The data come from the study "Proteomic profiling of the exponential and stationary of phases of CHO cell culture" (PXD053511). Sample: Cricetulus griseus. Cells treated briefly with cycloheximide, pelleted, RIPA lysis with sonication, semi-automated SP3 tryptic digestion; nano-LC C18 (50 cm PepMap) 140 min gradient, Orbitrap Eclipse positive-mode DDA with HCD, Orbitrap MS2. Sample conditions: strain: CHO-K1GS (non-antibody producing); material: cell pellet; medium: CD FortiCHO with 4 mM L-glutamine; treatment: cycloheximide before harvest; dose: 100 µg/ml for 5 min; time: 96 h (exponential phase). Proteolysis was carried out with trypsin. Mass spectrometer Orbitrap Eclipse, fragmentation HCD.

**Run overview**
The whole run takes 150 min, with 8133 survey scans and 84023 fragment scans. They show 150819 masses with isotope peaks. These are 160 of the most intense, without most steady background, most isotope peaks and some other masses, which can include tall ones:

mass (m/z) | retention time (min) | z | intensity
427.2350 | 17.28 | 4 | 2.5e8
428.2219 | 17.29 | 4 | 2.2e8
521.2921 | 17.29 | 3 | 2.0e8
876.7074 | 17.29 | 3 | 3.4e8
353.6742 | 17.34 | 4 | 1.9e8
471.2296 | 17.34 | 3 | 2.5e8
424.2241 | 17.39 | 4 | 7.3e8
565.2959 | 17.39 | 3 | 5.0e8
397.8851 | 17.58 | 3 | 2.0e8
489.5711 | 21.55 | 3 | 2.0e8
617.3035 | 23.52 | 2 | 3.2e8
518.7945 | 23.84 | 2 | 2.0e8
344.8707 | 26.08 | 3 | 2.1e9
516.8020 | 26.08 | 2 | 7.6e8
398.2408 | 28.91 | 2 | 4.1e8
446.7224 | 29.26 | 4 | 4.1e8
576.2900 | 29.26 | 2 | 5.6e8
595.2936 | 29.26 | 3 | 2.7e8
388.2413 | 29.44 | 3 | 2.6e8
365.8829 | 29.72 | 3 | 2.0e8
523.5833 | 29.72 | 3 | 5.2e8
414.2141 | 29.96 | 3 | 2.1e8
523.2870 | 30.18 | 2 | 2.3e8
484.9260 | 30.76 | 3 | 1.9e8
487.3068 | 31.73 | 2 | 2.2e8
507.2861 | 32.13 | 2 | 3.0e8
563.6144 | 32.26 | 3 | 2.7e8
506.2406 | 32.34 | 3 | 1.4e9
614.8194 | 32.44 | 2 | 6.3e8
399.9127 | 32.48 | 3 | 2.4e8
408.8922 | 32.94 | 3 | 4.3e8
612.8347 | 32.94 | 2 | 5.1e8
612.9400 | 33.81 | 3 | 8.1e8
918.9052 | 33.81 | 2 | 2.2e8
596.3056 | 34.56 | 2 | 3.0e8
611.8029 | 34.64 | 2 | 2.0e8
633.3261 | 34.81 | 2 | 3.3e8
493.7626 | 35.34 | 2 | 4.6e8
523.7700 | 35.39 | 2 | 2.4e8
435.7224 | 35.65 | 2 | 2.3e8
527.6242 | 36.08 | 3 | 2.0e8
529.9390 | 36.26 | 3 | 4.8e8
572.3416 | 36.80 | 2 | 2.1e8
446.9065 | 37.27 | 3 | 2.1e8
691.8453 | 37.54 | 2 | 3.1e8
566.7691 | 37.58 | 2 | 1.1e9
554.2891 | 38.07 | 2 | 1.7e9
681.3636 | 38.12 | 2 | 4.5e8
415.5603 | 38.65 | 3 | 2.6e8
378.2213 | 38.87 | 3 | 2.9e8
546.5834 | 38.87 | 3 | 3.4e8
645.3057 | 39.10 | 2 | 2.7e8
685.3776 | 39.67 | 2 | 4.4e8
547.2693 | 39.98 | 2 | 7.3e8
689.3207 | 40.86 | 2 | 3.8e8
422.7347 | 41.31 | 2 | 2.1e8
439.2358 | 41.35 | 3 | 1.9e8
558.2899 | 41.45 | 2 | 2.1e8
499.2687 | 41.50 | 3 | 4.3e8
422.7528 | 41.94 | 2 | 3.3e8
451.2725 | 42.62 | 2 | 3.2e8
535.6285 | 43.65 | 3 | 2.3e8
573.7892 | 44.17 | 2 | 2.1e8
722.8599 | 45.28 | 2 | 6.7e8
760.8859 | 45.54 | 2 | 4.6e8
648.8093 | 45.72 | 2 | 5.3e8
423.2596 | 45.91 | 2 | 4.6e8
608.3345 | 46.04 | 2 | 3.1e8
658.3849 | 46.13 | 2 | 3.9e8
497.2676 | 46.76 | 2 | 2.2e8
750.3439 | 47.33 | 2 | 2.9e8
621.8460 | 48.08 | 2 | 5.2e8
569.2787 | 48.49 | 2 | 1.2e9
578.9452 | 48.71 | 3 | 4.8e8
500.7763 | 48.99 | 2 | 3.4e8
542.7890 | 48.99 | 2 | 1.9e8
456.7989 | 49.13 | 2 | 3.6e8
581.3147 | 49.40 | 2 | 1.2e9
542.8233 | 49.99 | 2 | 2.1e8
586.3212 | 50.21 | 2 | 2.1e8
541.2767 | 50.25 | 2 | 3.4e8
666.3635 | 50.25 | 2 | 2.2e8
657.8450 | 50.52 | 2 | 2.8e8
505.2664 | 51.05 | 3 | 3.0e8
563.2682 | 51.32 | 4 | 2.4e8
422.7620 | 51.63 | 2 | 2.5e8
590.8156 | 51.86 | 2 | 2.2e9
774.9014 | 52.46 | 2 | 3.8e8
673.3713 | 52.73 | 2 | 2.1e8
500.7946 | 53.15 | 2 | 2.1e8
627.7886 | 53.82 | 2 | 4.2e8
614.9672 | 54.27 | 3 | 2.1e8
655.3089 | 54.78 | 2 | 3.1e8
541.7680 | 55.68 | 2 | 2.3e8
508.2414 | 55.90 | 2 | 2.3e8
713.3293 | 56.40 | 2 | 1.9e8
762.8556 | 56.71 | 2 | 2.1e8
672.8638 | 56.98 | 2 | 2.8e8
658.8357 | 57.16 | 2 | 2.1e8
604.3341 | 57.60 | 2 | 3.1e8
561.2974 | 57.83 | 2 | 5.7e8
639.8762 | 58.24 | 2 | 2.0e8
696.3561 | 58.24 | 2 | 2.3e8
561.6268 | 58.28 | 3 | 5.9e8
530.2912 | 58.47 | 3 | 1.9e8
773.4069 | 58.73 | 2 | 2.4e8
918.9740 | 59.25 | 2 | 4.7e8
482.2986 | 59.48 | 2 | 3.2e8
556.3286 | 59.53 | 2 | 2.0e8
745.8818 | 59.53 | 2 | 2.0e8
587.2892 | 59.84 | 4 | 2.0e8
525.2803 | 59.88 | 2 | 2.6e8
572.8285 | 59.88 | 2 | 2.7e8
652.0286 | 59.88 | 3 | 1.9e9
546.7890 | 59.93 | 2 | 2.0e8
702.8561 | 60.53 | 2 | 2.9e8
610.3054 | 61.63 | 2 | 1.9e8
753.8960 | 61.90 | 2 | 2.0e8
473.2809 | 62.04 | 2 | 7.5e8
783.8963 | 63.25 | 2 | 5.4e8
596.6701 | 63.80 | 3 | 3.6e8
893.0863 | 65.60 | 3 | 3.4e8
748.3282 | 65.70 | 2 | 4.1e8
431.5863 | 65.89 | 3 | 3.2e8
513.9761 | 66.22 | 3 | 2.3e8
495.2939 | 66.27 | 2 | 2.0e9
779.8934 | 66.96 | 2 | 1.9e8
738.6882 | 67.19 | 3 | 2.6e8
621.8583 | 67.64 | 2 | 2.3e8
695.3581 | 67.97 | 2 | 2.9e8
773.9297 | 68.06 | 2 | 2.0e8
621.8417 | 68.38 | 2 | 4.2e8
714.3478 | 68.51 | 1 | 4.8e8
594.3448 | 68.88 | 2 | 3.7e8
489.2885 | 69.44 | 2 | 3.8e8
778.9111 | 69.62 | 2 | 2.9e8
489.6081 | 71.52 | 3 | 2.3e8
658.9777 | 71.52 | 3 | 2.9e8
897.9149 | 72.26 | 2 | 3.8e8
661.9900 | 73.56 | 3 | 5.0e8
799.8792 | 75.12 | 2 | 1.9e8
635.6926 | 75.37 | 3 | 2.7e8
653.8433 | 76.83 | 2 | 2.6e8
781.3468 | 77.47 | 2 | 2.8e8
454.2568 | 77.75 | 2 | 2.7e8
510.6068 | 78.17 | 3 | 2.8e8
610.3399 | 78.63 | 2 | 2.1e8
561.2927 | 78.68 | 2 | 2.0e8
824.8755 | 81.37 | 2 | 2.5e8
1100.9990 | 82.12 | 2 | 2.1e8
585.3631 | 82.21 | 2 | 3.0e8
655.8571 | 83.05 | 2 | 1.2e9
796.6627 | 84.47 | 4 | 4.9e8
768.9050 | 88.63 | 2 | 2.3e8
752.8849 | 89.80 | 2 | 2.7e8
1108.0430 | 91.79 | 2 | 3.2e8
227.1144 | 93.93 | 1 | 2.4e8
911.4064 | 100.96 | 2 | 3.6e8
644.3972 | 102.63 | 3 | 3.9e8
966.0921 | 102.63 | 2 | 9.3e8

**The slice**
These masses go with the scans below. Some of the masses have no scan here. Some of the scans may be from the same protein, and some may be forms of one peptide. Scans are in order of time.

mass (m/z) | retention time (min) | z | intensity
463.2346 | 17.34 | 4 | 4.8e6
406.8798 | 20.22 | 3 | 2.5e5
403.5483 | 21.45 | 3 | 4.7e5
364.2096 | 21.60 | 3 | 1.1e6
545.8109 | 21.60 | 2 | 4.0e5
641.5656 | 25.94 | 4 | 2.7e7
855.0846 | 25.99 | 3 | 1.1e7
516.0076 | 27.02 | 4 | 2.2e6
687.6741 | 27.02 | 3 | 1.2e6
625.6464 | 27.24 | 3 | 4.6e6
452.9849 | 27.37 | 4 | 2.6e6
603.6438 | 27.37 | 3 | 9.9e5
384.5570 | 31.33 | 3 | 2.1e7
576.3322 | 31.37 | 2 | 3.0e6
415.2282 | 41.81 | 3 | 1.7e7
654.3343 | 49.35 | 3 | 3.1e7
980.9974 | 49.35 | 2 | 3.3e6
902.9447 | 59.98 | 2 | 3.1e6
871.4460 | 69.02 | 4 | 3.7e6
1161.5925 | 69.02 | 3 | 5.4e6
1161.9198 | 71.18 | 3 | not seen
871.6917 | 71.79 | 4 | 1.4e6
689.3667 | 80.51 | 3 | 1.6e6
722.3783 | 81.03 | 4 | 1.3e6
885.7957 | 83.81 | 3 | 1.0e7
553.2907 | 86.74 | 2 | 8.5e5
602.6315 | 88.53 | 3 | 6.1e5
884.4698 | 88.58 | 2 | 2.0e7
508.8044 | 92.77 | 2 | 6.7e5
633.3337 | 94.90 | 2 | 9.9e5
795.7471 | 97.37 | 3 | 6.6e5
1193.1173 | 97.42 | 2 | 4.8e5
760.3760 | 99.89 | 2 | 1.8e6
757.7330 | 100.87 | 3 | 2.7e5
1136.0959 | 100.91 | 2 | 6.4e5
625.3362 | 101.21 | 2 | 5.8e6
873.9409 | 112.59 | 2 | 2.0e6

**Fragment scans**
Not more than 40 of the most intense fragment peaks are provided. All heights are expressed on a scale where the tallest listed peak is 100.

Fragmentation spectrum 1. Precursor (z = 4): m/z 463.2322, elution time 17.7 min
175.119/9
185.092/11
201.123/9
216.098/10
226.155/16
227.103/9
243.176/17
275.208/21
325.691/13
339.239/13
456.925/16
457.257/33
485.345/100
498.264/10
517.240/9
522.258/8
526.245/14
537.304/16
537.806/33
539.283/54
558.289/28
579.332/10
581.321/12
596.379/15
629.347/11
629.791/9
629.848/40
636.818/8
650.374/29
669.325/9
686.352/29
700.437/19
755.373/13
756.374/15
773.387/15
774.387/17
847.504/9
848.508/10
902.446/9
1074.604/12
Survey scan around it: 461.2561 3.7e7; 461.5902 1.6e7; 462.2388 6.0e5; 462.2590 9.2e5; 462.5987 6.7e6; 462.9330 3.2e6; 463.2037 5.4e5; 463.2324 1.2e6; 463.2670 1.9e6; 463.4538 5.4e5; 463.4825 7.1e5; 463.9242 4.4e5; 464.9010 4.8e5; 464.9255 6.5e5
Sequences that fit: {"EDKIHNAENIQPGEQK": "low, 60%"}
Fragment matches:
y5: 558.289
y6: 686.352
b9^2: 526.245
y6-17: 669.325
b9-18^2: 517.240
Probably mixed in: KPSPEFSQPLKK [z=3] - b2 226.155, y2 275.208, y4 485.345, b5 539.283, y6 700.437, b7 773.387, y7 847.504

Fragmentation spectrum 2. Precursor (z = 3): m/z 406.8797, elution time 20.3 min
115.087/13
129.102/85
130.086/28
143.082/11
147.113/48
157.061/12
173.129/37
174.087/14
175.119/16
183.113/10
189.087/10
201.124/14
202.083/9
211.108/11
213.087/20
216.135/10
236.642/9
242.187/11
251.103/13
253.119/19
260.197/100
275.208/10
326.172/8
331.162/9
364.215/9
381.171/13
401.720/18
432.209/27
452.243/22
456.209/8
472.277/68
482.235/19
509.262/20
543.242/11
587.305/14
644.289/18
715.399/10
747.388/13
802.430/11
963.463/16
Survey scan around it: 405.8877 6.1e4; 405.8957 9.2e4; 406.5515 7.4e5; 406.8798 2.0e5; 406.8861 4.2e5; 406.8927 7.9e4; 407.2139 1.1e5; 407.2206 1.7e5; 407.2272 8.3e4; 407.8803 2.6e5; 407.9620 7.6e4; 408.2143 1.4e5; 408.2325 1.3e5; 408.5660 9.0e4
Sequences that fit: {"AALSEDEVEKK": "high, 99%"}
Fragment matches:
y1: 147.113
y2: 275.208
y6: 747.388
y8: 963.463
y8^2: 482.235
b2: 143.082
y1-18: 129.102
y1-17: 130.086
a2: 115.087

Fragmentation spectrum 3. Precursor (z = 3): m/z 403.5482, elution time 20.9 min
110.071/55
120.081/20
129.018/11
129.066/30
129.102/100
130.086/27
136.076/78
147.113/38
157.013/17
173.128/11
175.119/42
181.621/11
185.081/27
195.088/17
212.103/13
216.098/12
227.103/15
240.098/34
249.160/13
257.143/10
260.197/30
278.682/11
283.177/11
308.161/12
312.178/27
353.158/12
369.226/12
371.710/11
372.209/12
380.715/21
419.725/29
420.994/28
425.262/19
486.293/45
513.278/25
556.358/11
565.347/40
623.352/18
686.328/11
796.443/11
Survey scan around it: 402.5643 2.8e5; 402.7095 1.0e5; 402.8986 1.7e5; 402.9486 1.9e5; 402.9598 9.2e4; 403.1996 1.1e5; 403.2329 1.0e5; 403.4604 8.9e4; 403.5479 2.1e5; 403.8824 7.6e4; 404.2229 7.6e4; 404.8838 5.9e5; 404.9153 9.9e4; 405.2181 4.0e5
Sequences that fit: {"EQLSQHPEIK": "high, 99%"}
Fragment matches:
y1: 147.113
y2: 260.197
y4: 486.293
y5: 623.352
y5^2: 312.178
y7^2: 419.725
y1-18: 129.102
y1-17: 130.086
y3-17: 372.209
b2-18: 240.098
int(SQH): 353.158
H immonium: 110.071

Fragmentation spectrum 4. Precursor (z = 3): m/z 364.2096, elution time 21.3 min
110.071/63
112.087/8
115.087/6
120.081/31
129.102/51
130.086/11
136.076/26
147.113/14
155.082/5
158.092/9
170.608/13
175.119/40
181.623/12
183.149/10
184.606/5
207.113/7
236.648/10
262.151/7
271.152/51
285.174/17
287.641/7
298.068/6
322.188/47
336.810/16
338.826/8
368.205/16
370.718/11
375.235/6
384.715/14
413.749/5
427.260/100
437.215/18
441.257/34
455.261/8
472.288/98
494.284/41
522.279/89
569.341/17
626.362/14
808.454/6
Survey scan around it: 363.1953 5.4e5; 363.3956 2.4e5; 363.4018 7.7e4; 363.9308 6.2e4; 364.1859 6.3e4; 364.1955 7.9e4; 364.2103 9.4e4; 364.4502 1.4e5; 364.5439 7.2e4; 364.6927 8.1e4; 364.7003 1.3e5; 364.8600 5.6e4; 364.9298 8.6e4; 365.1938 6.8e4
Sequences that fit: {"RGGPPGPPISR": "high, 99%"}
Fragment matches:
y1: 175.119
y2: 262.151
y3: 375.235
y4: 472.288
y4^2: 236.648
y5: 569.341
y5^2: 285.174
y6: 626.362
b3: 271.152
b4: 368.205
b4^2: 184.606
b6: 522.279
y1-17: 158.092
y4-17: 455.261
a6: 494.284
int(GP): 155.082
R-17 immonium: 112.087

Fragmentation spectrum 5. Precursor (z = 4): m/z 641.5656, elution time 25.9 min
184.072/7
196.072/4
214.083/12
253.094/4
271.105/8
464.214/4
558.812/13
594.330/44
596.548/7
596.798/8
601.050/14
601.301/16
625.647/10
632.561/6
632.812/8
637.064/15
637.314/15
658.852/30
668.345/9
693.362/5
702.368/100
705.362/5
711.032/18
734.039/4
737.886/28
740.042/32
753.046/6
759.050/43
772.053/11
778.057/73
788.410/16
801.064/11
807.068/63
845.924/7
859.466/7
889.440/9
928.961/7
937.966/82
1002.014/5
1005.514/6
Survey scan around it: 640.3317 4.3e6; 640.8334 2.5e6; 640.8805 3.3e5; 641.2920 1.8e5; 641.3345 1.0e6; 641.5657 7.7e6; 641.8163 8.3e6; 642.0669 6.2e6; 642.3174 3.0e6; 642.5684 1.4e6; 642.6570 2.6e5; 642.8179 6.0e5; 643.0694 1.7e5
Sequences that fit: {"GSSGGSGAKPSDTASEATRPATSTLNR": "high, 99%"}
Fragment matches:
y8: 859.466
y10^2: 558.812
y11^2: 594.330
y12^2: 658.852
y13^2: 702.368
y14^2: 737.886
y15^2: 788.410
y16^2: 845.924
y17^2: 889.440
y18^2: 937.966
y18^3: 625.647
y19^2: 1002.014
y19^3: 668.345
y21^3: 711.032
y22^3: 740.042
y23^3: 759.050
y24^3: 778.057
y25^3: 807.068
y13-18^2: 693.362
y18-18^2: 928.961
b3-18: 214.083
b4-18: 271.105
precursor-18^4: 637.064
precursor-17^4: 637.314

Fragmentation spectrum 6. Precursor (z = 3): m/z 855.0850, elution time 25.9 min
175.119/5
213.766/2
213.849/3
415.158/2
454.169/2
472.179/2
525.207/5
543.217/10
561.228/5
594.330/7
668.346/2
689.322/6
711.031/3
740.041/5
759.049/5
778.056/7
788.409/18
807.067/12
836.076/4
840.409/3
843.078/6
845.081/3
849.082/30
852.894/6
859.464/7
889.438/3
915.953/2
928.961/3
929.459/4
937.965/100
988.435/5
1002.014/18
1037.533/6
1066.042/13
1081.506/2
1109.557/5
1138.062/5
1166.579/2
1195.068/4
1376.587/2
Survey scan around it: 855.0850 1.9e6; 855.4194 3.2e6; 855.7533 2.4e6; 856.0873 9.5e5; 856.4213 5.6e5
Same neutral mass as scan 5, in a different charge state and at about the same time. The peaks in common include scan 5's y8, y11^2, y15^2, y17^2, y18^2, y19^2, y24^3 and y25^3.
Sequences that fit: {"GSSGGSGAKPSDTASEATRPATSTLNR": "high, 99%"}
Fragment matches:
y1: 175.119
y8: 859.464
y11^2: 594.330
y15^2: 788.409
y17^2: 889.438
y18^2: 937.965
y19^2: 1002.014
y20^2: 1037.533
y21^2: 1066.042
y22^2: 1109.557
y24^2: 1166.579
y24^3: 778.056
y25^3: 807.067
y26^3: 836.076
b8: 561.228
b9: 689.322
b12: 988.435
b16: 1376.587
b19^2: 852.894
b24^2: 1081.506
b26^2: 1195.068
y18-18^2: 928.961
y18-17^2: 929.459
b6-18: 415.158
b7-18: 472.179
b8-18: 543.217
precursor-18^3: 849.082

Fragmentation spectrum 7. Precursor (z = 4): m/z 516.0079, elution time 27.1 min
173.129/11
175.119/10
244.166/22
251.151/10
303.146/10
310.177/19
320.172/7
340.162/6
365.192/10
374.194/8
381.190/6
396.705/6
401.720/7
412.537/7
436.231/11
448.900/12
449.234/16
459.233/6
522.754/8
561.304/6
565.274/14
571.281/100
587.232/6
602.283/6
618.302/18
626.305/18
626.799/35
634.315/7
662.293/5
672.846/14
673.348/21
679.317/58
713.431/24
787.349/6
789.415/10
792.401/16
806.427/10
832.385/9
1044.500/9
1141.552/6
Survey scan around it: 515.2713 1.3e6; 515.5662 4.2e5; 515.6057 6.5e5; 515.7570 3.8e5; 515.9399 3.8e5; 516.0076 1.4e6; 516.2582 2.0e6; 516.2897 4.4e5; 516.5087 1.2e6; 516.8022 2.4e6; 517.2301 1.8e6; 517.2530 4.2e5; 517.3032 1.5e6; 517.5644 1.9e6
Sequences that fit: {"IHNAENIQPGEQKYEYK": "high, 99%"}
Fragment matches:
y2: 310.177
y4: 602.283
y8: 1044.500
y8^2: 522.754
y9: 1141.552
y9^2: 571.281
y9^3: 381.190
b2: 251.151
b3: 365.192
b4: 436.231
b5: 565.274
b6: 679.317
b6^2: 340.162
b7: 792.401
b7^2: 396.705
y10-18^2: 626.305
y10-17^2: 626.799
b6-17: 662.293

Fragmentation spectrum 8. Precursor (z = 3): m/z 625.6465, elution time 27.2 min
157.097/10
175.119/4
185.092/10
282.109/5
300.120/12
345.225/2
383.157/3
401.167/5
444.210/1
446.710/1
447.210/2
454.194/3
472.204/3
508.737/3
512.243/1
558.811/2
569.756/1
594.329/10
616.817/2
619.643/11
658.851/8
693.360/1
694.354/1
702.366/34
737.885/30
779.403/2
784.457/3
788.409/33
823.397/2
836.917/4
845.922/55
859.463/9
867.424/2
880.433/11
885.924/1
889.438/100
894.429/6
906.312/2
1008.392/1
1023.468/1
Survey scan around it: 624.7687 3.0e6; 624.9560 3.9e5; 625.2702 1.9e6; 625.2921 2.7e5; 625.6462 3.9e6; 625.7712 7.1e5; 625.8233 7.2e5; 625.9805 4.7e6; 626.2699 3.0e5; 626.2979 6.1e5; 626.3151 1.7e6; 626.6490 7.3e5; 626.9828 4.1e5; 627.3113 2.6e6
Relative to scan 6, the neutral mass is about 688.32 Da lighter. The peaks in common include that scan's y1, y8, y11^2, y15^2 and y17^2. Moved by the same mass, divided by the ion's charge: that scan's b12 to 300.120 (b3 here), b19^2 to 508.737 (b10^2 here).
Sequences that fit: {"PSDTASEATRPATSTLNR": "high, 99%"}
Fragment matches:
y1: 175.119
y8: 859.463
y10^2: 558.811
y11^2: 594.329
y12^2: 658.851
y13^2: 702.366
y14^2: 737.885
y15^2: 788.409
y16^2: 845.922
y17^2: 889.438
b2: 185.092
b3: 300.120
b4: 401.167
b5: 472.204
b10^2: 508.737
y13-18^2: 693.360
y15-18^2: 779.403
y16-18^2: 836.917
y17-18^2: 880.433
b3-18: 282.109
b4-18: 383.157
b5-18: 454.194
a2: 157.097
a5: 444.210
precursor-18^3: 619.643

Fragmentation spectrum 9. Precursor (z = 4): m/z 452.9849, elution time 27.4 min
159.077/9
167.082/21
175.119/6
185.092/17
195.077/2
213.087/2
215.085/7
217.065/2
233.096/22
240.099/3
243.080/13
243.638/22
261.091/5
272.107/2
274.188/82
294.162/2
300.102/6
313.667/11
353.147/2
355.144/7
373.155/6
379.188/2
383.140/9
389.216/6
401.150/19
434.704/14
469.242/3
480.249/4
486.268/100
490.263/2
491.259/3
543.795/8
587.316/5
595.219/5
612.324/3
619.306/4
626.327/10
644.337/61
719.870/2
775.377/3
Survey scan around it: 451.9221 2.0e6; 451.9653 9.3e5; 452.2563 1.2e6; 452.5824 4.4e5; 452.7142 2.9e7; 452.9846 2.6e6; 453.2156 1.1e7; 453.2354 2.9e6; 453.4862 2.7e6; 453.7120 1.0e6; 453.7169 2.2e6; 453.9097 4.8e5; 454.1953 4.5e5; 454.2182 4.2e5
Sequences that fit: {"EQLSQHPEIKEEVSR": "fairly high, 90%"}
Fragment matches:
y1: 175.119
y4: 490.263
y5: 619.306
y9^2: 543.795
y10^2: 612.324
y12^2: 719.870
y12^3: 480.249
b2-18: 240.099
Probably mixed in: EMGTPDVR [z=2] - b2 261.091, y2 274.188, y3 389.216, y4 486.268, y5 587.316, y6 644.337, y7 775.377

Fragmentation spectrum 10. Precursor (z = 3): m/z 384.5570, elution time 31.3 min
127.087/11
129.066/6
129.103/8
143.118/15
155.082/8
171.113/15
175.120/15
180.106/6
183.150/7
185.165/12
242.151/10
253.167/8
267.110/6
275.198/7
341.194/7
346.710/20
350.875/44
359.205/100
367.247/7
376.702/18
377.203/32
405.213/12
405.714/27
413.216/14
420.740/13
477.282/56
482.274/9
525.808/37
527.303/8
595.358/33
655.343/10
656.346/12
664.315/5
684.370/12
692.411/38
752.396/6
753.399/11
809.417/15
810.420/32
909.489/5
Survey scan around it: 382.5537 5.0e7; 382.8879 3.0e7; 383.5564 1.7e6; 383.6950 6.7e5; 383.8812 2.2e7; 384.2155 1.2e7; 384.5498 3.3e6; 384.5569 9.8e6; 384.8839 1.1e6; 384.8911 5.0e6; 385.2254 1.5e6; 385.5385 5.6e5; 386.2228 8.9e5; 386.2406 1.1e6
Sequences that fit: {"TPLRPLDPSR": "high, 99%"}
Fragment matches:
y1: 175.120
y3: 359.205
y3^2: 180.106
y6: 684.370
y7^2: 420.740
y8^2: 477.282
y9^2: 525.808
y9^3: 350.875
y3-18: 341.194
a2: 171.113
int(PLR): 367.247
int(RPLD): 482.274
int(PLRPLD): 692.411
Probably mixed in: AGLVGPELHEK [z=3] - b2 129.066, b3 242.151, y3 413.216, y5 655.343, y6 752.396, y7 809.417

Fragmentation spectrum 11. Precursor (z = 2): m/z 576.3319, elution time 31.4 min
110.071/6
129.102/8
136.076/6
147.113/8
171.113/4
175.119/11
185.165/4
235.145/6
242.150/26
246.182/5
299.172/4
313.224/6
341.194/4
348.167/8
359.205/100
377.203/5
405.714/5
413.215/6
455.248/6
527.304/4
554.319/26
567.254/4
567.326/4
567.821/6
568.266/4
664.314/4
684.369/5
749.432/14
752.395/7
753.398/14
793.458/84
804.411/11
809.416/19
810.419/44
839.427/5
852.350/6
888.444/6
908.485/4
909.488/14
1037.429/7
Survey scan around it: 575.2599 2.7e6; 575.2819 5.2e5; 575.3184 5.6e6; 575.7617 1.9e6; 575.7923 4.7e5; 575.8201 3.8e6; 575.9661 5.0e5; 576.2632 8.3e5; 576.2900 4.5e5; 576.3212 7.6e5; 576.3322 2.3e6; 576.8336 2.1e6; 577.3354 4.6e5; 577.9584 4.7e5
Same neutral mass as scan 10, in a different charge state and at about the same time. Shared peaks include that scan's y1, y3 and y6.
Sequences that fit: {"TPLRPLDPSR": "fairly high, 85%"}
Fragment matches:
y1: 175.119
y3: 359.205
y6: 684.369
b7: 793.458
y3-18: 341.194
a2: 171.113
precursor-18^2: 567.326
precursor-17^2: 567.821
Probably mixed in: AGLVGPELHEK [z=2] - y1 147.113, b3 242.150, y3 413.215, y6 752.395, y7 809.416, y8 908.485

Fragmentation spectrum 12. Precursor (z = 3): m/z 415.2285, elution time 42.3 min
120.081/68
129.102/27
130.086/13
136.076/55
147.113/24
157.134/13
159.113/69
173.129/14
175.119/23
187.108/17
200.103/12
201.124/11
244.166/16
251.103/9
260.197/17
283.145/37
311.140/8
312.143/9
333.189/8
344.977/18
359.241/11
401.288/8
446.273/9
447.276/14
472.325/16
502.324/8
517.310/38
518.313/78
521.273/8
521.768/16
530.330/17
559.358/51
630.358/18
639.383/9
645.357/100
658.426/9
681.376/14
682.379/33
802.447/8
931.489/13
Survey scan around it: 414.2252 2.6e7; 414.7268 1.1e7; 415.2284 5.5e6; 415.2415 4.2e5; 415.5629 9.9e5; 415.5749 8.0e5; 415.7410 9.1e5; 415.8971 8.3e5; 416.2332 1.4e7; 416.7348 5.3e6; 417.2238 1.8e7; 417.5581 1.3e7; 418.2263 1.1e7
Sequences that fit: {"IAQEYHLELK": "high, 99%"}
Fragment matches:
y1: 147.113
y2: 260.197
y4: 502.324
y5: 639.383
y6: 802.447
y7: 931.489
y1-18: 129.102
y1-17: 130.086
y8-18^2: 521.273
y8-17^2: 521.768
a2: 157.134
Y immonium: 136.076

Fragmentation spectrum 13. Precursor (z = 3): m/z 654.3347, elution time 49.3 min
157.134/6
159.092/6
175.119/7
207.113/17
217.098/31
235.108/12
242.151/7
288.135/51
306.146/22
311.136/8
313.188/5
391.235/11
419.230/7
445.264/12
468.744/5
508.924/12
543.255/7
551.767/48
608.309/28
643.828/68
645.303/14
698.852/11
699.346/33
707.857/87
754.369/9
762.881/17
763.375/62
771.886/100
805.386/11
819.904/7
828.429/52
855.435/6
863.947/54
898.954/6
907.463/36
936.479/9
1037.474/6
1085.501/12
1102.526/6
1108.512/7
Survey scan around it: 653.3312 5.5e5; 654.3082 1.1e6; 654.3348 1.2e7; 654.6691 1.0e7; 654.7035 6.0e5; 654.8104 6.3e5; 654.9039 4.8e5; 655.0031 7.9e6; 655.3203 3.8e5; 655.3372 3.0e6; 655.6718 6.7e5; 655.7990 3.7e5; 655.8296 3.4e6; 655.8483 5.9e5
Sequences that fit: {"FSALQQALPTENTDNRR": "high, 99%"}
Fragment matches:
y1: 175.119
y3: 445.264
y9: 1102.526
y9^2: 551.767
y10^2: 608.309
y11^2: 643.828
y12^2: 707.857
y13^2: 771.886
y14^2: 828.429
y15^2: 863.947
y16^2: 907.463
b2: 235.108
b3: 306.146
b4: 419.230
y9-17: 1085.501
y12-18^2: 698.852
y12-17^2: 699.346
y13-18^2: 762.881
y13-17^2: 763.375
y15-17^2: 855.435
y16-17^2: 898.954
b2-18: 217.098
b3-18: 288.135
a2: 207.113
a4: 391.235
int(LQ): 242.151
int(ALQ): 313.188

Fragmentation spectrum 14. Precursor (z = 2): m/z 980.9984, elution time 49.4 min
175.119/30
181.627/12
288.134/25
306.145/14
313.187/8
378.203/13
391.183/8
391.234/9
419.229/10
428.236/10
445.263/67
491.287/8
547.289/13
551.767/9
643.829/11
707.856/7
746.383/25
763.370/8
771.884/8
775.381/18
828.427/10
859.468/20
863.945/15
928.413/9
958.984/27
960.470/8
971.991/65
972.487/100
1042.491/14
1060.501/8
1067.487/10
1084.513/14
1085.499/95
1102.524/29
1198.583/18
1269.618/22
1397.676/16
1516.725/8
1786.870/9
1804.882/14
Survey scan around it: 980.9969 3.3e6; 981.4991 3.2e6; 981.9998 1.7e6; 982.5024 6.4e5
The same neutral mass as scan 13, at another charge and at about the same time. Shared peaks include scan 13's y3, y9, y9^2, y11^2, y12^2, y13^2, y14^2 and y15^2.
Sequences that fit: {"FSALQQALPTENTDNRR": "high, 99%"}
Fragment matches:
y1: 175.119
y3: 445.263
y6: 775.381
y9: 1102.524
y9^2: 551.767
y11^2: 643.829
y12^2: 707.856
y13^2: 771.884
y14^2: 828.427
y15^2: 863.945
b3: 306.145
b4: 419.229
b5: 547.289
b7: 746.383
b8: 859.468
b14: 1516.725
b16: 1786.870
y3-17: 428.236
y9-18: 1084.513
y9-17: 1085.499
y10-17: 1198.583
y11-17: 1269.618
y12-17: 1397.676
y13-17^2: 763.370
b3-18: 288.134
a4: 391.234
precursor-18^2: 971.991
precursor-17^2: 972.487
int(ALQ): 313.187

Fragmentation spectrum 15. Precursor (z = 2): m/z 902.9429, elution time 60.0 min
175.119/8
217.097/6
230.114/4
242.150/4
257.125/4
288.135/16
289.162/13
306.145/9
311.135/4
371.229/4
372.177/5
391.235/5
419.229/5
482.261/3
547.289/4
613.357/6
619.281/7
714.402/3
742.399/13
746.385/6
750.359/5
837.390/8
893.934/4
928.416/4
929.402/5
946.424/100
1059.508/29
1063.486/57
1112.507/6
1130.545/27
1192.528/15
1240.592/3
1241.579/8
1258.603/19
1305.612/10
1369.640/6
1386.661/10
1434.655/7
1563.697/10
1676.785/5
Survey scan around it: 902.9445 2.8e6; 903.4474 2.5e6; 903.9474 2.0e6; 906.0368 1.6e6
Relative to scan 14, the neutral mass is about 156.11 Da lighter. The peaks in common include scan 14's b3, b4, b5, b7 and y1. Moved by the same mass: that scan's y6 to 619.281 (y5 here), y9 to 946.424 (y8 here).
Sequences that fit: {"FSALQQALPTENTDNR": "fairly high, 90%"}
Fragment matches:
y1: 175.119
y2: 289.162
y5: 619.281
y8: 946.424
y9: 1059.508
y10: 1130.545
y11: 1258.603
y12: 1386.661
b3: 306.145
b4: 419.229
b5: 547.289
b7: 746.385
y8-18: 928.416
y8-17: 929.402
y11-18: 1240.592
y11-17: 1241.579
y12-17: 1369.640
b2-18: 217.097
b3-18: 288.135
a4: 391.235
precursor-18^2: 893.934
int(LQ): 242.150
int(QQ): 257.125

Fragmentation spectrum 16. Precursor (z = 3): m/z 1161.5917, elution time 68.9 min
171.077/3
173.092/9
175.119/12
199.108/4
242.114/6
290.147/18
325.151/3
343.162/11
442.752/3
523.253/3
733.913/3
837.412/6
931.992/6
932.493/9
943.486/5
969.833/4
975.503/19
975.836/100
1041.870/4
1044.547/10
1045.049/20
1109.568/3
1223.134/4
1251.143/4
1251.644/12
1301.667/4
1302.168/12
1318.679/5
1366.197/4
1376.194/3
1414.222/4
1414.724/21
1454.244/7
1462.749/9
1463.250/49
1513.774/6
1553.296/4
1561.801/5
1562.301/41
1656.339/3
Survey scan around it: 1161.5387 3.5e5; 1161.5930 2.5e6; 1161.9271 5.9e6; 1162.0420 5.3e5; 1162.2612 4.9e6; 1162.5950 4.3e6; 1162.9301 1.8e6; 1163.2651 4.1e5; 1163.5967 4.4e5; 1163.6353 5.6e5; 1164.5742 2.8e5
Sequences that fit: {"TASTPTPPQTGGGLEPQPNGESPQVAVIIRPDDR": "fairly high, 90%"}
Fragment matches:
y1: 175.119
y2: 290.147
y7^2: 442.752
y17^2: 931.992
y19^2: 1044.547
y24^2: 1251.143
y25^2: 1301.667
y27^2: 1414.222
y28^2: 1462.749
y30^2: 1561.801
b2: 173.092
y28-17^2: 1454.244
y30-17^2: 1553.296
b3-18: 242.114
b4-18: 343.162
y17^2 13C: 932.493
y19^2 13C: 1045.049
y24^2 13C: 1251.644

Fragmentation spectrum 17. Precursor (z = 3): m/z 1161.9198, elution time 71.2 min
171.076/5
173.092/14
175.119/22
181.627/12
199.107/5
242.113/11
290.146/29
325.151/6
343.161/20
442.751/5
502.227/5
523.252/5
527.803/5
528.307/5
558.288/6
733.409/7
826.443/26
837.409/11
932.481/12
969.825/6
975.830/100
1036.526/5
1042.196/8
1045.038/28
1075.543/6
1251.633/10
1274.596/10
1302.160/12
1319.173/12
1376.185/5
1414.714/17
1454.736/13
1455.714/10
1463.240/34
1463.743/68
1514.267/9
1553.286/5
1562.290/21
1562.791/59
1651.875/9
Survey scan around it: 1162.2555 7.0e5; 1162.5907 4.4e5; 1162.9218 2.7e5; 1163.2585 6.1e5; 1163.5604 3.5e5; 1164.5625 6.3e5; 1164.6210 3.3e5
Relative to scan 16, this peptide measures about 0.98 Da heavier. The peaks in common include that scan's b2, y1, y2 and y7^2. Moved by the same mass, divided by the ion's charge: scan 16's y17^2 to 932.481, y19^2 to 1045.038, y24^2 to 1251.633, y25^2 to 1302.160, y27^2 to 1414.714.
Sequences that fit: {"TASTPTPPQTGGGLEPQPN(+0.98)GESPQVAVIIRPDDR": "fairly high, 90%"}
Fragment matches:
y1: 175.119
y2: 290.146
y4: 502.227
y7^2: 442.751
y9^2: 527.803
y13^2: 733.409
y15: 1651.875
y15^2: 826.443
y17^2: 932.481
y19^2: 1045.038
y24^2: 1251.633
y25^2: 1302.160
y27^2: 1414.714
y28^2: 1463.240
y30^2: 1562.290
y31^3: 1075.543
b2: 173.092
y19-17^2: 1036.526
y28-17^2: 1454.736
y30-18^2: 1553.286
b3-18: 242.113
b4-18: 343.161
int(TP): 199.107
y9^2 13C: 528.307
y28^2 13C: 1463.743
y30^2 13C: 1562.791

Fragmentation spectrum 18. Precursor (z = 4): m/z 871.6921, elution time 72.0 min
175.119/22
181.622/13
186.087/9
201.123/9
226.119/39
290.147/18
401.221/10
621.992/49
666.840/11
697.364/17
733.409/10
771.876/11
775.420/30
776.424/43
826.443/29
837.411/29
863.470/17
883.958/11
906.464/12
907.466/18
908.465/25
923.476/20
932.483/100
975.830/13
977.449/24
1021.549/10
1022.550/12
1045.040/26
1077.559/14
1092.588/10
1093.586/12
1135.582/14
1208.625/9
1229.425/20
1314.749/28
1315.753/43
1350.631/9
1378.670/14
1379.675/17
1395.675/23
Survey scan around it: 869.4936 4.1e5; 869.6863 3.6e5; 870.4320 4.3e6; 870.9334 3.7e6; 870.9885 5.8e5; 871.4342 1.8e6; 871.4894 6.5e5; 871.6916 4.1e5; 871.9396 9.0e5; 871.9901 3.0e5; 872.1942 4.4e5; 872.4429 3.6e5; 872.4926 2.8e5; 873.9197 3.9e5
The same neutral mass as scan 17, in a different charge state. Shared peaks include that scan's y1, y2, y13^2, y15^2, y17^2 and y19^2.
Sequences that fit: {"TASTPTPPQTGGGLEPQPN(+0.98)GESPQVAVIIRPDDR": "low, 60%"}
Fragment matches:
y1: 175.119
y2: 290.147
y13^2: 733.409
y15^2: 826.443
y16^2: 883.958
y17^2: 932.483
y17^3: 621.992
y19^2: 1045.040
y28^3: 975.830
b15: 1395.675
y17-18^2: 923.476

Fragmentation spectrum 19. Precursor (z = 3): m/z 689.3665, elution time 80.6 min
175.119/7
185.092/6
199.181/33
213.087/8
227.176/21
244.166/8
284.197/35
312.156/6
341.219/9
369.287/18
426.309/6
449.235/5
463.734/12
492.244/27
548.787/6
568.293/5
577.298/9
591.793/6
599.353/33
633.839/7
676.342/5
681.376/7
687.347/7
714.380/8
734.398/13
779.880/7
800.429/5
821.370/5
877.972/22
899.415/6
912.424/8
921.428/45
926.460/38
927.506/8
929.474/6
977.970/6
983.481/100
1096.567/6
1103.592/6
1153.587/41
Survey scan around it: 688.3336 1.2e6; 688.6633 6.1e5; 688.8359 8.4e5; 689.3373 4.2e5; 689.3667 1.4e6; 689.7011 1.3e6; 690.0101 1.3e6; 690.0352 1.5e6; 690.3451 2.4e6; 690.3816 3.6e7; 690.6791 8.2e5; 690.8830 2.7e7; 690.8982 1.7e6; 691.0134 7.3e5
Sequences that fit: {"DPVSSLPVKDVEIWQEPK": "fairly high, 90%"}
Fragment matches:
y2: 244.166
y5: 687.347
y6: 800.429
y7: 929.474
y12^2: 734.398
y15^2: 877.972
y16^2: 927.506
b2: 213.087
b3: 312.156
b12^2: 633.839
b13-18^2: 681.376
a2: 185.092

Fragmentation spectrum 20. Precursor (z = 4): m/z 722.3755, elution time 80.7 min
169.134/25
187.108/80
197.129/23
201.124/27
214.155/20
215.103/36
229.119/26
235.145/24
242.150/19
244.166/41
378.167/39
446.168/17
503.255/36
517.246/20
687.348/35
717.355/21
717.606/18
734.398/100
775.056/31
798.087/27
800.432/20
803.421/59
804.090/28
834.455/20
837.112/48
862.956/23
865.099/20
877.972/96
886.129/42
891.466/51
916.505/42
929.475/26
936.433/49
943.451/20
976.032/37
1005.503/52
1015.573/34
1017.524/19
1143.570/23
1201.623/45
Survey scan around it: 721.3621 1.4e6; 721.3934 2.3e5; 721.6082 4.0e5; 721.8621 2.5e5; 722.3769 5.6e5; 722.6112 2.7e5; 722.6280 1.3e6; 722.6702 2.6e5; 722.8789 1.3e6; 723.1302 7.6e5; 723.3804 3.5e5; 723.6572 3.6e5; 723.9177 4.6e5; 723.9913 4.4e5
Against scan 19, the neutral mass is about 820.40 Da heavier. Shared peaks include scan 19's y2, y5, y6, y7, y12^2 and y15^2.
Sequences that fit: {"DVYVESKDPVSSLPVKDVEIWQEPK": "high, 99%"}
Fragment matches:
y2: 244.166
y3^2: 187.108
y5: 687.348
y6: 800.432
y7: 929.475
y9: 1143.570
y12^2: 734.398
y14^2: 834.455
y15^2: 877.972
y17^2: 976.032
y21^3: 804.090
y22^3: 837.112
y23^3: 891.466
b2: 215.103
b3: 378.167
b8: 936.433
b9^2: 517.246
int(PV-28): 169.134
int(PV): 197.129
int(SL): 201.124
int(VE): 229.119

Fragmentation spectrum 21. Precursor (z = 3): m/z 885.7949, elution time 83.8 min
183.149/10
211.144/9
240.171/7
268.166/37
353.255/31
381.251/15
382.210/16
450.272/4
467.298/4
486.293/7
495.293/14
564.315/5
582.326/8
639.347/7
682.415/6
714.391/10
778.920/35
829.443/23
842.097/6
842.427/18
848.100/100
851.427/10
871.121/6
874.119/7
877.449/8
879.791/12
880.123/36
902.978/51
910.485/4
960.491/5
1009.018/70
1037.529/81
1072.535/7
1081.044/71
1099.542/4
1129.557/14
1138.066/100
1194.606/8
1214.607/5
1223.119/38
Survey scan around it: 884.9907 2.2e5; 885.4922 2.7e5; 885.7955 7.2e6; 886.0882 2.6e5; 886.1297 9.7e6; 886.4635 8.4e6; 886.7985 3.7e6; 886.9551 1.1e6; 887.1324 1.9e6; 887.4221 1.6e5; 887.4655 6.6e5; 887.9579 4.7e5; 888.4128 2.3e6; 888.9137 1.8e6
Sequences that fit: {"LPGINSGPDFTPSFANLGRPTLNNR": "fairly high, 90%"}
Fragment matches:
y6: 714.391
y14^2: 778.920
y15^2: 829.443
y16^2: 902.978
y17^2: 960.491
y18^2: 1009.018
y19^2: 1037.529
y20^2: 1081.044
y21^2: 1138.066
y22^2: 1194.606
y23^2: 1223.119
y24^3: 848.100
b2: 211.144
b3: 268.166
b4: 381.251
b5: 495.293
b6: 582.326
b7: 639.347
b9: 851.427
b11: 1099.542
y8-17: 910.485
y20-17^2: 1072.535
y21-17^2: 1129.557
y23-17^2: 1214.607
b6-18: 564.315
a2: 183.149
a3: 240.171
a4: 353.255
a5: 467.298
precursor-18^3: 879.791
precursor-17^3: 880.123
int(PGIN): 382.210

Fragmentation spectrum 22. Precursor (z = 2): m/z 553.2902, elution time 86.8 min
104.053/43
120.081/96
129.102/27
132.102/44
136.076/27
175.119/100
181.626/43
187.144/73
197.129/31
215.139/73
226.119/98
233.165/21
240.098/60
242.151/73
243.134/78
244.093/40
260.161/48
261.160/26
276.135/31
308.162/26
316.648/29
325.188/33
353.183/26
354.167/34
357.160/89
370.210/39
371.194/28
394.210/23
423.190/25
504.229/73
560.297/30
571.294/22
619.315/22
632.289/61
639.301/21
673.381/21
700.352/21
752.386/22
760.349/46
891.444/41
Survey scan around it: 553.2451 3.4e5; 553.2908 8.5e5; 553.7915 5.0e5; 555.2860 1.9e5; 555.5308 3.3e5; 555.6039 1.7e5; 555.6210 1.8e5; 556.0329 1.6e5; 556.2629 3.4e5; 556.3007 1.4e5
Sequences that fit: {"LTPQMFQQL": "high, 99%"}
Fragment matches:
y1: 132.102
y2: 260.161
y7: 891.444
b2: 215.139
b5: 571.294
y2-18: 242.151
y2-17: 243.134
y3-18: 370.210
y3-17: 371.194
b2-18: 197.129
b6-18: 700.352
a2: 187.144
int(PQM): 357.160
int(PQMF): 504.229
int(PQMFQ): 632.289
int(PQMFQQ): 760.349
M immonium: 104.053
F immonium: 120.081

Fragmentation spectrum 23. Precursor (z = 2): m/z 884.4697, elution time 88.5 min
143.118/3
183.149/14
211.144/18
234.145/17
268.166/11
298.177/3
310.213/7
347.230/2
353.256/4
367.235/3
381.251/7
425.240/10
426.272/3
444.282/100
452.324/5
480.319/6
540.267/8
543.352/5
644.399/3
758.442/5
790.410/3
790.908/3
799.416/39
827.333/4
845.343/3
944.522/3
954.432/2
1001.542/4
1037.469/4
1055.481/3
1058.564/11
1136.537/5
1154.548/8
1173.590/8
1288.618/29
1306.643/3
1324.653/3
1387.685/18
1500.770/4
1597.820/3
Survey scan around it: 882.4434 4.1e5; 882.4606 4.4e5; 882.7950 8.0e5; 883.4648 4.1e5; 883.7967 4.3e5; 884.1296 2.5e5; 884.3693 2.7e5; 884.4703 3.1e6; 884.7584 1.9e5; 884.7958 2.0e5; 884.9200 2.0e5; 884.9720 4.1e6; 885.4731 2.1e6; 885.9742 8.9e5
Sequences that fit: {"GLPLVDDGGWNTVPISK": "high, 99%"}
Fragment matches:
y2: 234.145
y3: 347.230
y4: 444.282
y5: 543.352
y6: 644.399
y7: 758.442
y8: 944.522
y9: 1001.542
y10: 1058.564
y11: 1173.590
y12: 1288.618
y13: 1387.685
y14: 1500.770
y15: 1597.820
y15^2: 799.416
b3: 268.166
b4: 381.251
b5: 480.319
b13: 1324.653
y4-18: 426.272
y15-18^2: 790.410
y15-17^2: 790.908
b13-18: 1306.643
a2: 143.118
a4: 353.256
a5: 452.324
int(LP-28): 183.149
int(LP): 211.144
int(TVP): 298.177
int(PLV): 310.213
int(PLVD): 425.240
int(PLVDD): 540.267

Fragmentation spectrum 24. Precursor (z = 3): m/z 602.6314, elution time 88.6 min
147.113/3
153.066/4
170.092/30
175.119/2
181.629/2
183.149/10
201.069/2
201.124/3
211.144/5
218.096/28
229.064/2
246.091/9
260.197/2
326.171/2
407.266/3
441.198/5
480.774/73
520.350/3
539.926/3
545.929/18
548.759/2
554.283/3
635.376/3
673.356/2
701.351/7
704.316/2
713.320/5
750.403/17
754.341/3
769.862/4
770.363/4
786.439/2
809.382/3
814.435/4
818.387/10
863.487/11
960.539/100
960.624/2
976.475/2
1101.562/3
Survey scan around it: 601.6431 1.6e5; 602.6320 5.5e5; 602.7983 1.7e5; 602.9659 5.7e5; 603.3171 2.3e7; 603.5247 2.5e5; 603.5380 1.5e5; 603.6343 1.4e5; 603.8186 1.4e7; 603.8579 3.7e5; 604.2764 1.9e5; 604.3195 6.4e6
Sequences that fit: {"GLPLVDDGGWNTVPISK plus a calcium ion in place of two protons (+37.947 Da), site not determined": "low, 40%"}
Fragment matches:
y1: 147.113
y13^2: 713.320
y14^2: 769.862
y15^2: 818.387
y15^3: 545.929
y13-18^2: 704.316
y15-18^2: 809.382
y14^2 13C: 770.363

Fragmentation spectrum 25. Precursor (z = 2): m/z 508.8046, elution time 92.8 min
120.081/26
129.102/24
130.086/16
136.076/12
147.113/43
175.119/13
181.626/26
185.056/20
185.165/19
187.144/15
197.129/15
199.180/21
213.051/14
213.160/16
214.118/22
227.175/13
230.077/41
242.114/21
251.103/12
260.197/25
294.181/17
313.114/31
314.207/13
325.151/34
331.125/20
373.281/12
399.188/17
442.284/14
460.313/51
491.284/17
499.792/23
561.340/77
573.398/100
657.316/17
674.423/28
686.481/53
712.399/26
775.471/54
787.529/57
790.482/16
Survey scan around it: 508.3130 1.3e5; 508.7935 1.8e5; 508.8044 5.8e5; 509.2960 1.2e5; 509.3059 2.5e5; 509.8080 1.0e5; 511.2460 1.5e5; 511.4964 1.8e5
Sequences that fit: {"DNTLLSLLK": "high, 99%"}
Fragment matches:
y1: 147.113
y2: 260.197
y3: 373.281
y4: 460.313
y5: 573.398
y6: 686.481
y7: 787.529
b2: 230.077
b3: 331.125
y1-18: 129.102
y1-17: 130.086
y8-18^2: 442.284
b2-17: 213.051
b3-18: 313.114
precursor-18^2: 499.792
int(LL-28): 199.180
int(LL): 227.175
int(LLS): 314.207

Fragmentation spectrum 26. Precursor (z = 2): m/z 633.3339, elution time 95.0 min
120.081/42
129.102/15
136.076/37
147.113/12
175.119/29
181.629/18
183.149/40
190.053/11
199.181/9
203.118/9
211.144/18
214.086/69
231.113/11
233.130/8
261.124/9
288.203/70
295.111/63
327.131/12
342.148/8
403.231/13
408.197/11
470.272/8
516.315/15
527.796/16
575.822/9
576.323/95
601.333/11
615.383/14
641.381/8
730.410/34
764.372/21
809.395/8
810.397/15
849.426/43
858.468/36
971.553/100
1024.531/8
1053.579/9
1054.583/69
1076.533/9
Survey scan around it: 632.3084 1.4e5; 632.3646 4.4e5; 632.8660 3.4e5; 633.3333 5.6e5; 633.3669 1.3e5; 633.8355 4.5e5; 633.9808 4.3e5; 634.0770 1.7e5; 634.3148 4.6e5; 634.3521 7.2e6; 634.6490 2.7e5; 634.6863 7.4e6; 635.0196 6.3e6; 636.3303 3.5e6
Sequences that fit: {"FM(+15.99)LQDVLDLR": "medium, 65%", "FM(+15.99)LQDVIDLR": "very low, 30%"}
Fragment matches for the leading candidate:
y1: 175.119
y2: 288.203
y3: 403.231
y4: 516.315
y5: 615.383
y6: 730.410
y7: 858.468
y8: 971.553
b2: 295.111
b3: 408.197
b2-64: 231.113
precursor-64^2: 601.333
F immonium: 120.081

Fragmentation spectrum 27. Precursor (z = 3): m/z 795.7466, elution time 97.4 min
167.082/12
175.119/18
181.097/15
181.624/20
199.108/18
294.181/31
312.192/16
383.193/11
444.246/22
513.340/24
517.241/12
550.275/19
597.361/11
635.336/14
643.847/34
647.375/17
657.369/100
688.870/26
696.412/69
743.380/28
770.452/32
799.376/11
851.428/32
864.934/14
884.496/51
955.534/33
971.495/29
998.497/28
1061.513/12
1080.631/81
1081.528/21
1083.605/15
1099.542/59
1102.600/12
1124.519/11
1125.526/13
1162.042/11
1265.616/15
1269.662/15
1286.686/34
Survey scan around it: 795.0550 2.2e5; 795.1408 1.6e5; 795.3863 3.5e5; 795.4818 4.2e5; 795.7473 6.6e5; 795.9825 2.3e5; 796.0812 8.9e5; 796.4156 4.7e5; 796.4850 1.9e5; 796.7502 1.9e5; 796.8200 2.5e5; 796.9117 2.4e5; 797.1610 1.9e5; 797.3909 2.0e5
Compared with scan 21, this peptide measures about 270.14 Da lighter. The peaks in common include that scan's b9 and b11. Shifted by that mass, divided by the ion's charge: that scan's y6 to 444.246 (y4 here), y14^2 to 643.847 (y12^2 here).
Sequences that fit: {"LPGINSGPDFTPSFANLGRPTLN": "fairly high, 90%"}
Fragment matches:
y4: 444.246
y6: 657.369
y7: 770.452
y8: 884.496
y9: 955.534
y10: 1102.600
y12: 1286.686
y12^2: 643.847
b9: 851.428
b10: 998.497
b11: 1099.542
b19^2: 971.495
y12-17: 1269.662
y12-17^2: 635.336
y16-18^2: 864.934
b11-18: 1081.528
b13-18: 1265.616
int(TP-18): 181.097
int(TP): 199.108
int(PTL-18): 294.181
int(PTL): 312.192
int(PSFAN): 517.241

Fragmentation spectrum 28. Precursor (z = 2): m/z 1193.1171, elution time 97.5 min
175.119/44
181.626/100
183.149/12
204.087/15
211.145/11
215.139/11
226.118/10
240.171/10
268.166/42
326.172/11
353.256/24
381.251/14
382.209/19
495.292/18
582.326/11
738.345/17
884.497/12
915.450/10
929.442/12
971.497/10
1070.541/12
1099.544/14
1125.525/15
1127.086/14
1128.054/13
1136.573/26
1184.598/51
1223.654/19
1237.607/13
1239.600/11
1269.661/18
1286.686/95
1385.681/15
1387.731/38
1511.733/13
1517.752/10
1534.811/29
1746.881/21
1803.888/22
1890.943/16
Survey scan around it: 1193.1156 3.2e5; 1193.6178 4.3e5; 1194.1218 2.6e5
Same neutral mass as scan 27, at another charge and at about the same time. The peaks in common include that scan's b11, b19^2, y8 and y12.
Sequences that fit: {"LPGINSGPDFTPSFANLGRPTLN": "high, 99%"}
Fragment matches:
y8: 884.497
y12: 1286.686
y13: 1387.731
y14: 1534.811
y16: 1746.881
y18: 1890.943
y22^2: 1136.573
b2: 211.145
b3: 268.166
b4: 381.251
b5: 495.292
b6: 582.326
b11: 1099.544
b19^2: 971.497
b21^2: 1070.541
b22^2: 1127.086
y12-17: 1269.661
y22-17^2: 1128.054
a2: 183.149
a3: 240.171
a4: 353.256
precursor-17^2: 1184.598
int(TL): 215.139
int(PGIN): 382.209

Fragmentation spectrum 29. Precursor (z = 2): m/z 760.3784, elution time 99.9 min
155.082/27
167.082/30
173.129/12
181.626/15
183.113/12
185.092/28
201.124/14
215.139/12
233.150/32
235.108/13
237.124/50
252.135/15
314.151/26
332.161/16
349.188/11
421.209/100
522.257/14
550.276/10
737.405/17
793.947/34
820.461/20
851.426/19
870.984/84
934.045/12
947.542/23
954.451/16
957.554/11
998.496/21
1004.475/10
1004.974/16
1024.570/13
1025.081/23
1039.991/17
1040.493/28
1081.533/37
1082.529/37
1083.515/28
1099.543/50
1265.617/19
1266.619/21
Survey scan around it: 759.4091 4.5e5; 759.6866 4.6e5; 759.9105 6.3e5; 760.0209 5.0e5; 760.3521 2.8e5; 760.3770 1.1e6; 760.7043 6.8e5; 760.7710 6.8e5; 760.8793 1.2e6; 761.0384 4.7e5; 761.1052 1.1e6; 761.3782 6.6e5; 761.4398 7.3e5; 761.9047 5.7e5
Relative to scan 27, this peptide measures about 865.48 Da lighter. Recurring here: that scan's b9, b10 and b11. Shifted by that mass: that scan's y10 to 237.124 (y2 here), y12 to 421.209 (y4 here).
Sequences that fit: {"LPGINSGPDFTPSFA": "fairly high, 90%"}
Fragment matches:
y2: 237.124
y4: 421.209
y5: 522.257
b9: 851.426
b10: 998.496
b11: 1099.543
b11-18: 1081.533
b13-18: 1265.617
int(PSF-18): 314.151
int(PSF): 332.161
b11-18 13C: 1082.529
b13-18 13C: 1266.619

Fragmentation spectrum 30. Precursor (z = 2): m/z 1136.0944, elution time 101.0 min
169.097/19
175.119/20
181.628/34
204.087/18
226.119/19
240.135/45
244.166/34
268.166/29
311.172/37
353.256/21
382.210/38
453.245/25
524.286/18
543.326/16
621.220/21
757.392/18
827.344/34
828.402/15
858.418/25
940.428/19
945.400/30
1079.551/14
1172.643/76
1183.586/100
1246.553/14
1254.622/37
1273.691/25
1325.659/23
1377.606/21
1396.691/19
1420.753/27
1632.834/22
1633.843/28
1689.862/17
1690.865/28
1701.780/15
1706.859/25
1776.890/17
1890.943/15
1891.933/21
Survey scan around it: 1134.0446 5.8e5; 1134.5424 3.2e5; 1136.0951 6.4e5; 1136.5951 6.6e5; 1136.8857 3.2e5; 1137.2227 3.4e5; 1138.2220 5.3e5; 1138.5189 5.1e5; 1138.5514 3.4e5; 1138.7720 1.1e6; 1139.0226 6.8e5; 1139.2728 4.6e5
Compared with scan 28, the neutral mass is about 114.05 Da lighter. Recurring here: that scan's b3. Moved by the same mass: that scan's y12 to 1172.643 (y11 here), y13 to 1273.691 (y12 here), y14 to 1420.753 (y13 here), y16 to 1632.834 (y15 here), y18 to 1776.890 (y17 here).
Sequences that fit: {"LPGINSGPDFTPSFANLGRPTL": "fairly high, 90%"}
Fragment matches:
y5: 543.326
y11: 1172.643
y12: 1273.691
y13: 1420.753
y15: 1632.834
y16: 1689.862
y17: 1776.890
y18: 1890.943
y21^2: 1079.551
b3: 268.166
int(PGIN): 382.210
y15 13C: 1633.843
y16 13C: 1690.865
y18 13C: 1891.933

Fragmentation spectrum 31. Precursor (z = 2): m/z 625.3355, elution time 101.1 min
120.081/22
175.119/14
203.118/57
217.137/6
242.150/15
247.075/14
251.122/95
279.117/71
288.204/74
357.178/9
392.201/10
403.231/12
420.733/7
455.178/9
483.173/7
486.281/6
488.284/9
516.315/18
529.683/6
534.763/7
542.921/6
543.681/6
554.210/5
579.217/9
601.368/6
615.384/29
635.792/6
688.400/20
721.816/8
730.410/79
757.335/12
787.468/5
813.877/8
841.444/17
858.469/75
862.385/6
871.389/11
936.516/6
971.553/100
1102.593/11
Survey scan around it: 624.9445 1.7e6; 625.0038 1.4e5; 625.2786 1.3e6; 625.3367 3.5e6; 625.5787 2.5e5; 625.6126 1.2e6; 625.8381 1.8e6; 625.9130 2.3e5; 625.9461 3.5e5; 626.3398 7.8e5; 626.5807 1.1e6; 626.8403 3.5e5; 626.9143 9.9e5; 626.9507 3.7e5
Sequences that fit: {"FMLQDVLDLR": "medium, 65%", "FMLQDVIDLR": "very low, 30%"}
Fragment matches for the leading candidate:
y1: 175.119
y2: 288.204
y3: 403.231
y4: 516.315
y5: 615.384
y6: 730.410
y7: 858.469
y8: 971.553
y8^2: 486.281
y9: 1102.593
b2: 279.117
b3: 392.201
y7-17: 841.444
y7-18^2: 420.733
a2: 251.122
int(LQ): 242.150
int(LQD): 357.178
F immonium: 120.081

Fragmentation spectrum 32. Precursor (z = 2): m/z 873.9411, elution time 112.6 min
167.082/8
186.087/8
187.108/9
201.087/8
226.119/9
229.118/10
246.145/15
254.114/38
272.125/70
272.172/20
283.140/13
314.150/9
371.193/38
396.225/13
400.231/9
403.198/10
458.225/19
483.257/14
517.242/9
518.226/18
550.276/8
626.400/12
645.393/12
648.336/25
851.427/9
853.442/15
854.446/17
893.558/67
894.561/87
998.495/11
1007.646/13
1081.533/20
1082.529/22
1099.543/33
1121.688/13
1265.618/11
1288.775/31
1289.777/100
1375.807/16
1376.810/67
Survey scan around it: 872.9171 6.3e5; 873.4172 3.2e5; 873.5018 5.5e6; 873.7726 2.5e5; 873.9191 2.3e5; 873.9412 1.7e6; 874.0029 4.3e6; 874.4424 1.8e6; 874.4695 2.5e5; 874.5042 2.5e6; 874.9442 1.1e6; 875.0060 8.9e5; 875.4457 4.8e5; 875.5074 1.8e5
Compared with scan 29, this peptide measures about 227.13 Da heavier. Recurring here: that scan's b9, b10 and b11. Shifted by that mass: scan 29's y4 to 648.336 (y6 here).
Sequences that fit: {"LPGINSGPDFTPSFANL": "fairly high, 90%"}
Fragment matches:
y2: 246.145
y6: 648.336
b9: 851.427
b10: 998.495
b11: 1099.543
y2-17: 229.118
b11-18: 1081.533
b13-18: 1265.618
b11-18 13C: 1082.529

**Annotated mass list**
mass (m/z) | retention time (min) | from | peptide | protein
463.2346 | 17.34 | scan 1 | EDKIHNAENIQPGEQK (uncertain) | Eif4g1, if the peptide is right
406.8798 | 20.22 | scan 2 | AALSEDEVEKK | Eif4g1
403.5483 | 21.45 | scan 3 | EQLSQHPEIK | Ndufaf4
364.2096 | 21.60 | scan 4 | RGGPPGPPISR | Eif4g1
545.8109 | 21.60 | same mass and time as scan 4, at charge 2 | RGGPPGPPISR | Eif4g1
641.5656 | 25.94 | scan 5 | GSSGGSGAKPSDTASEATRPATSTLNR | Eif4g1
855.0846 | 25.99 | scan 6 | GSSGGSGAKPSDTASEATRPATSTLNR | Eif4g1
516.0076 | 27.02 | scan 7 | IHNAENIQPGEQKYEYK | Eif4g1
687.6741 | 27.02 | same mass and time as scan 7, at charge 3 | IHNAENIQPGEQKYEYK | Eif4g1
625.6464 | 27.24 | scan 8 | PSDTASEATRPATSTLNR | Eif4g1
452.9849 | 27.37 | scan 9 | EQLSQHPEIKEEVSR | Ndufaf4
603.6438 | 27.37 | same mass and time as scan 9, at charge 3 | EQLSQHPEIKEEVSR | Ndufaf4
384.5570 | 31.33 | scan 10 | TPLRPLDPSR | Eif4g1
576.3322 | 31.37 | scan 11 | TPLRPLDPSR | Eif4g1
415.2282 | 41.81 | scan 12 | IAQEYHLELK | Ndufaf4
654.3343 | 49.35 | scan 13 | FSALQQALPTENTDNRR | Eif4g1
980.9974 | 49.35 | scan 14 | FSALQQALPTENTDNRR | Eif4g1
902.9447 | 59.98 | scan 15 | FSALQQALPTENTDNR | Eif4g1
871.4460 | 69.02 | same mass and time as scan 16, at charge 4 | TASTPTPPQTGGGLEPQPNGESPQVAVIIRPDDR | Eif4g1
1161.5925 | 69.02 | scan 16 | TASTPTPPQTGGGLEPQPNGESPQVAVIIRPDDR | Eif4g1
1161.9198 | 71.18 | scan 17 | TASTPTPPQTGGGLEPQPN(+0.98)GESPQVAVIIRPDDR | Eif4g1
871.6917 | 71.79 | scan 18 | TASTPTPPQTGGGLEPQPN(+0.98)GESPQVAVIIRPDDR (uncertain) | Eif4g1, if the peptide is right
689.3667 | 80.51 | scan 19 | DPVSSLPVKDVEIWQEPK | Ndufaf4
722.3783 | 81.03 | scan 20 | DVYVESKDPVSSLPVKDVEIWQEPK | Ndufaf4
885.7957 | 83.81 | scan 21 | LPGINSGPDFTPSFANLGRPTLNNR | Eif4g1
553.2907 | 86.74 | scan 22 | LTPQMFQQL | Eif4g1
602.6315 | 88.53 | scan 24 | GLPLVDDGGWNTVPISK, carrying a calcium ion in place of two protons (+37.947 Da) at an undetermined site (only a guess) | Eif4g1, if the peptide is right
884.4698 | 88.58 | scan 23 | GLPLVDDGGWNTVPISK | Eif4g1
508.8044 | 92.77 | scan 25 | DNTLLSLLK | Ndufaf4
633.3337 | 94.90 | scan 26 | FM(+15.99)LQDVLDLR (I or L uncertain) | Eif4g1
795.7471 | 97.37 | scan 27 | LPGINSGPDFTPSFANLGRPTLN | Eif4g1
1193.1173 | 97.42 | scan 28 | LPGINSGPDFTPSFANLGRPTLN | Eif4g1
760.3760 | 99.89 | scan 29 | LPGINSGPDFTPSFA | Eif4g1
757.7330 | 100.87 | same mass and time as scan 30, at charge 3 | LPGINSGPDFTPSFANLGRPTL | Eif4g1
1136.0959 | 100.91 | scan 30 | LPGINSGPDFTPSFANLGRPTL | Eif4g1
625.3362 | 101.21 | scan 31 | FMLQDVLDLR (I or L uncertain) | Eif4g1
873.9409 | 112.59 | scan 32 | LPGINSGPDFTPSFANL | Eif4g1

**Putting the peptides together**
- Scans 2, 4, 5, 6, 7, 8, 10, 11, 13, 14, 15, 16, 17, 21, 22, 23, 26, 27, 28, 29, 30, 31 and 32: 17 peptides of Eukaryotic translation initiation factor 4, gamma 1 (Eif4g1, A0A8C2QPL5). These scans cover residues 209-242, 579-595, 645-679, 769-777, 975-984, 1030-1057, 1094-1137 and 1231-1241 of its 1596 residues. Scans 1, 18 and 24 may belong here too.
- Scans 3, 9, 12, 19, 20 and 25: 6 peptides of NADH dehydrogenase [ubiquinone] 1 alpha subcomplex assembly factor 4 (Ndufaf4, A0A3L7I490). These scans cover residues 42-56, 58-91 and 137-146 of its 174 residues.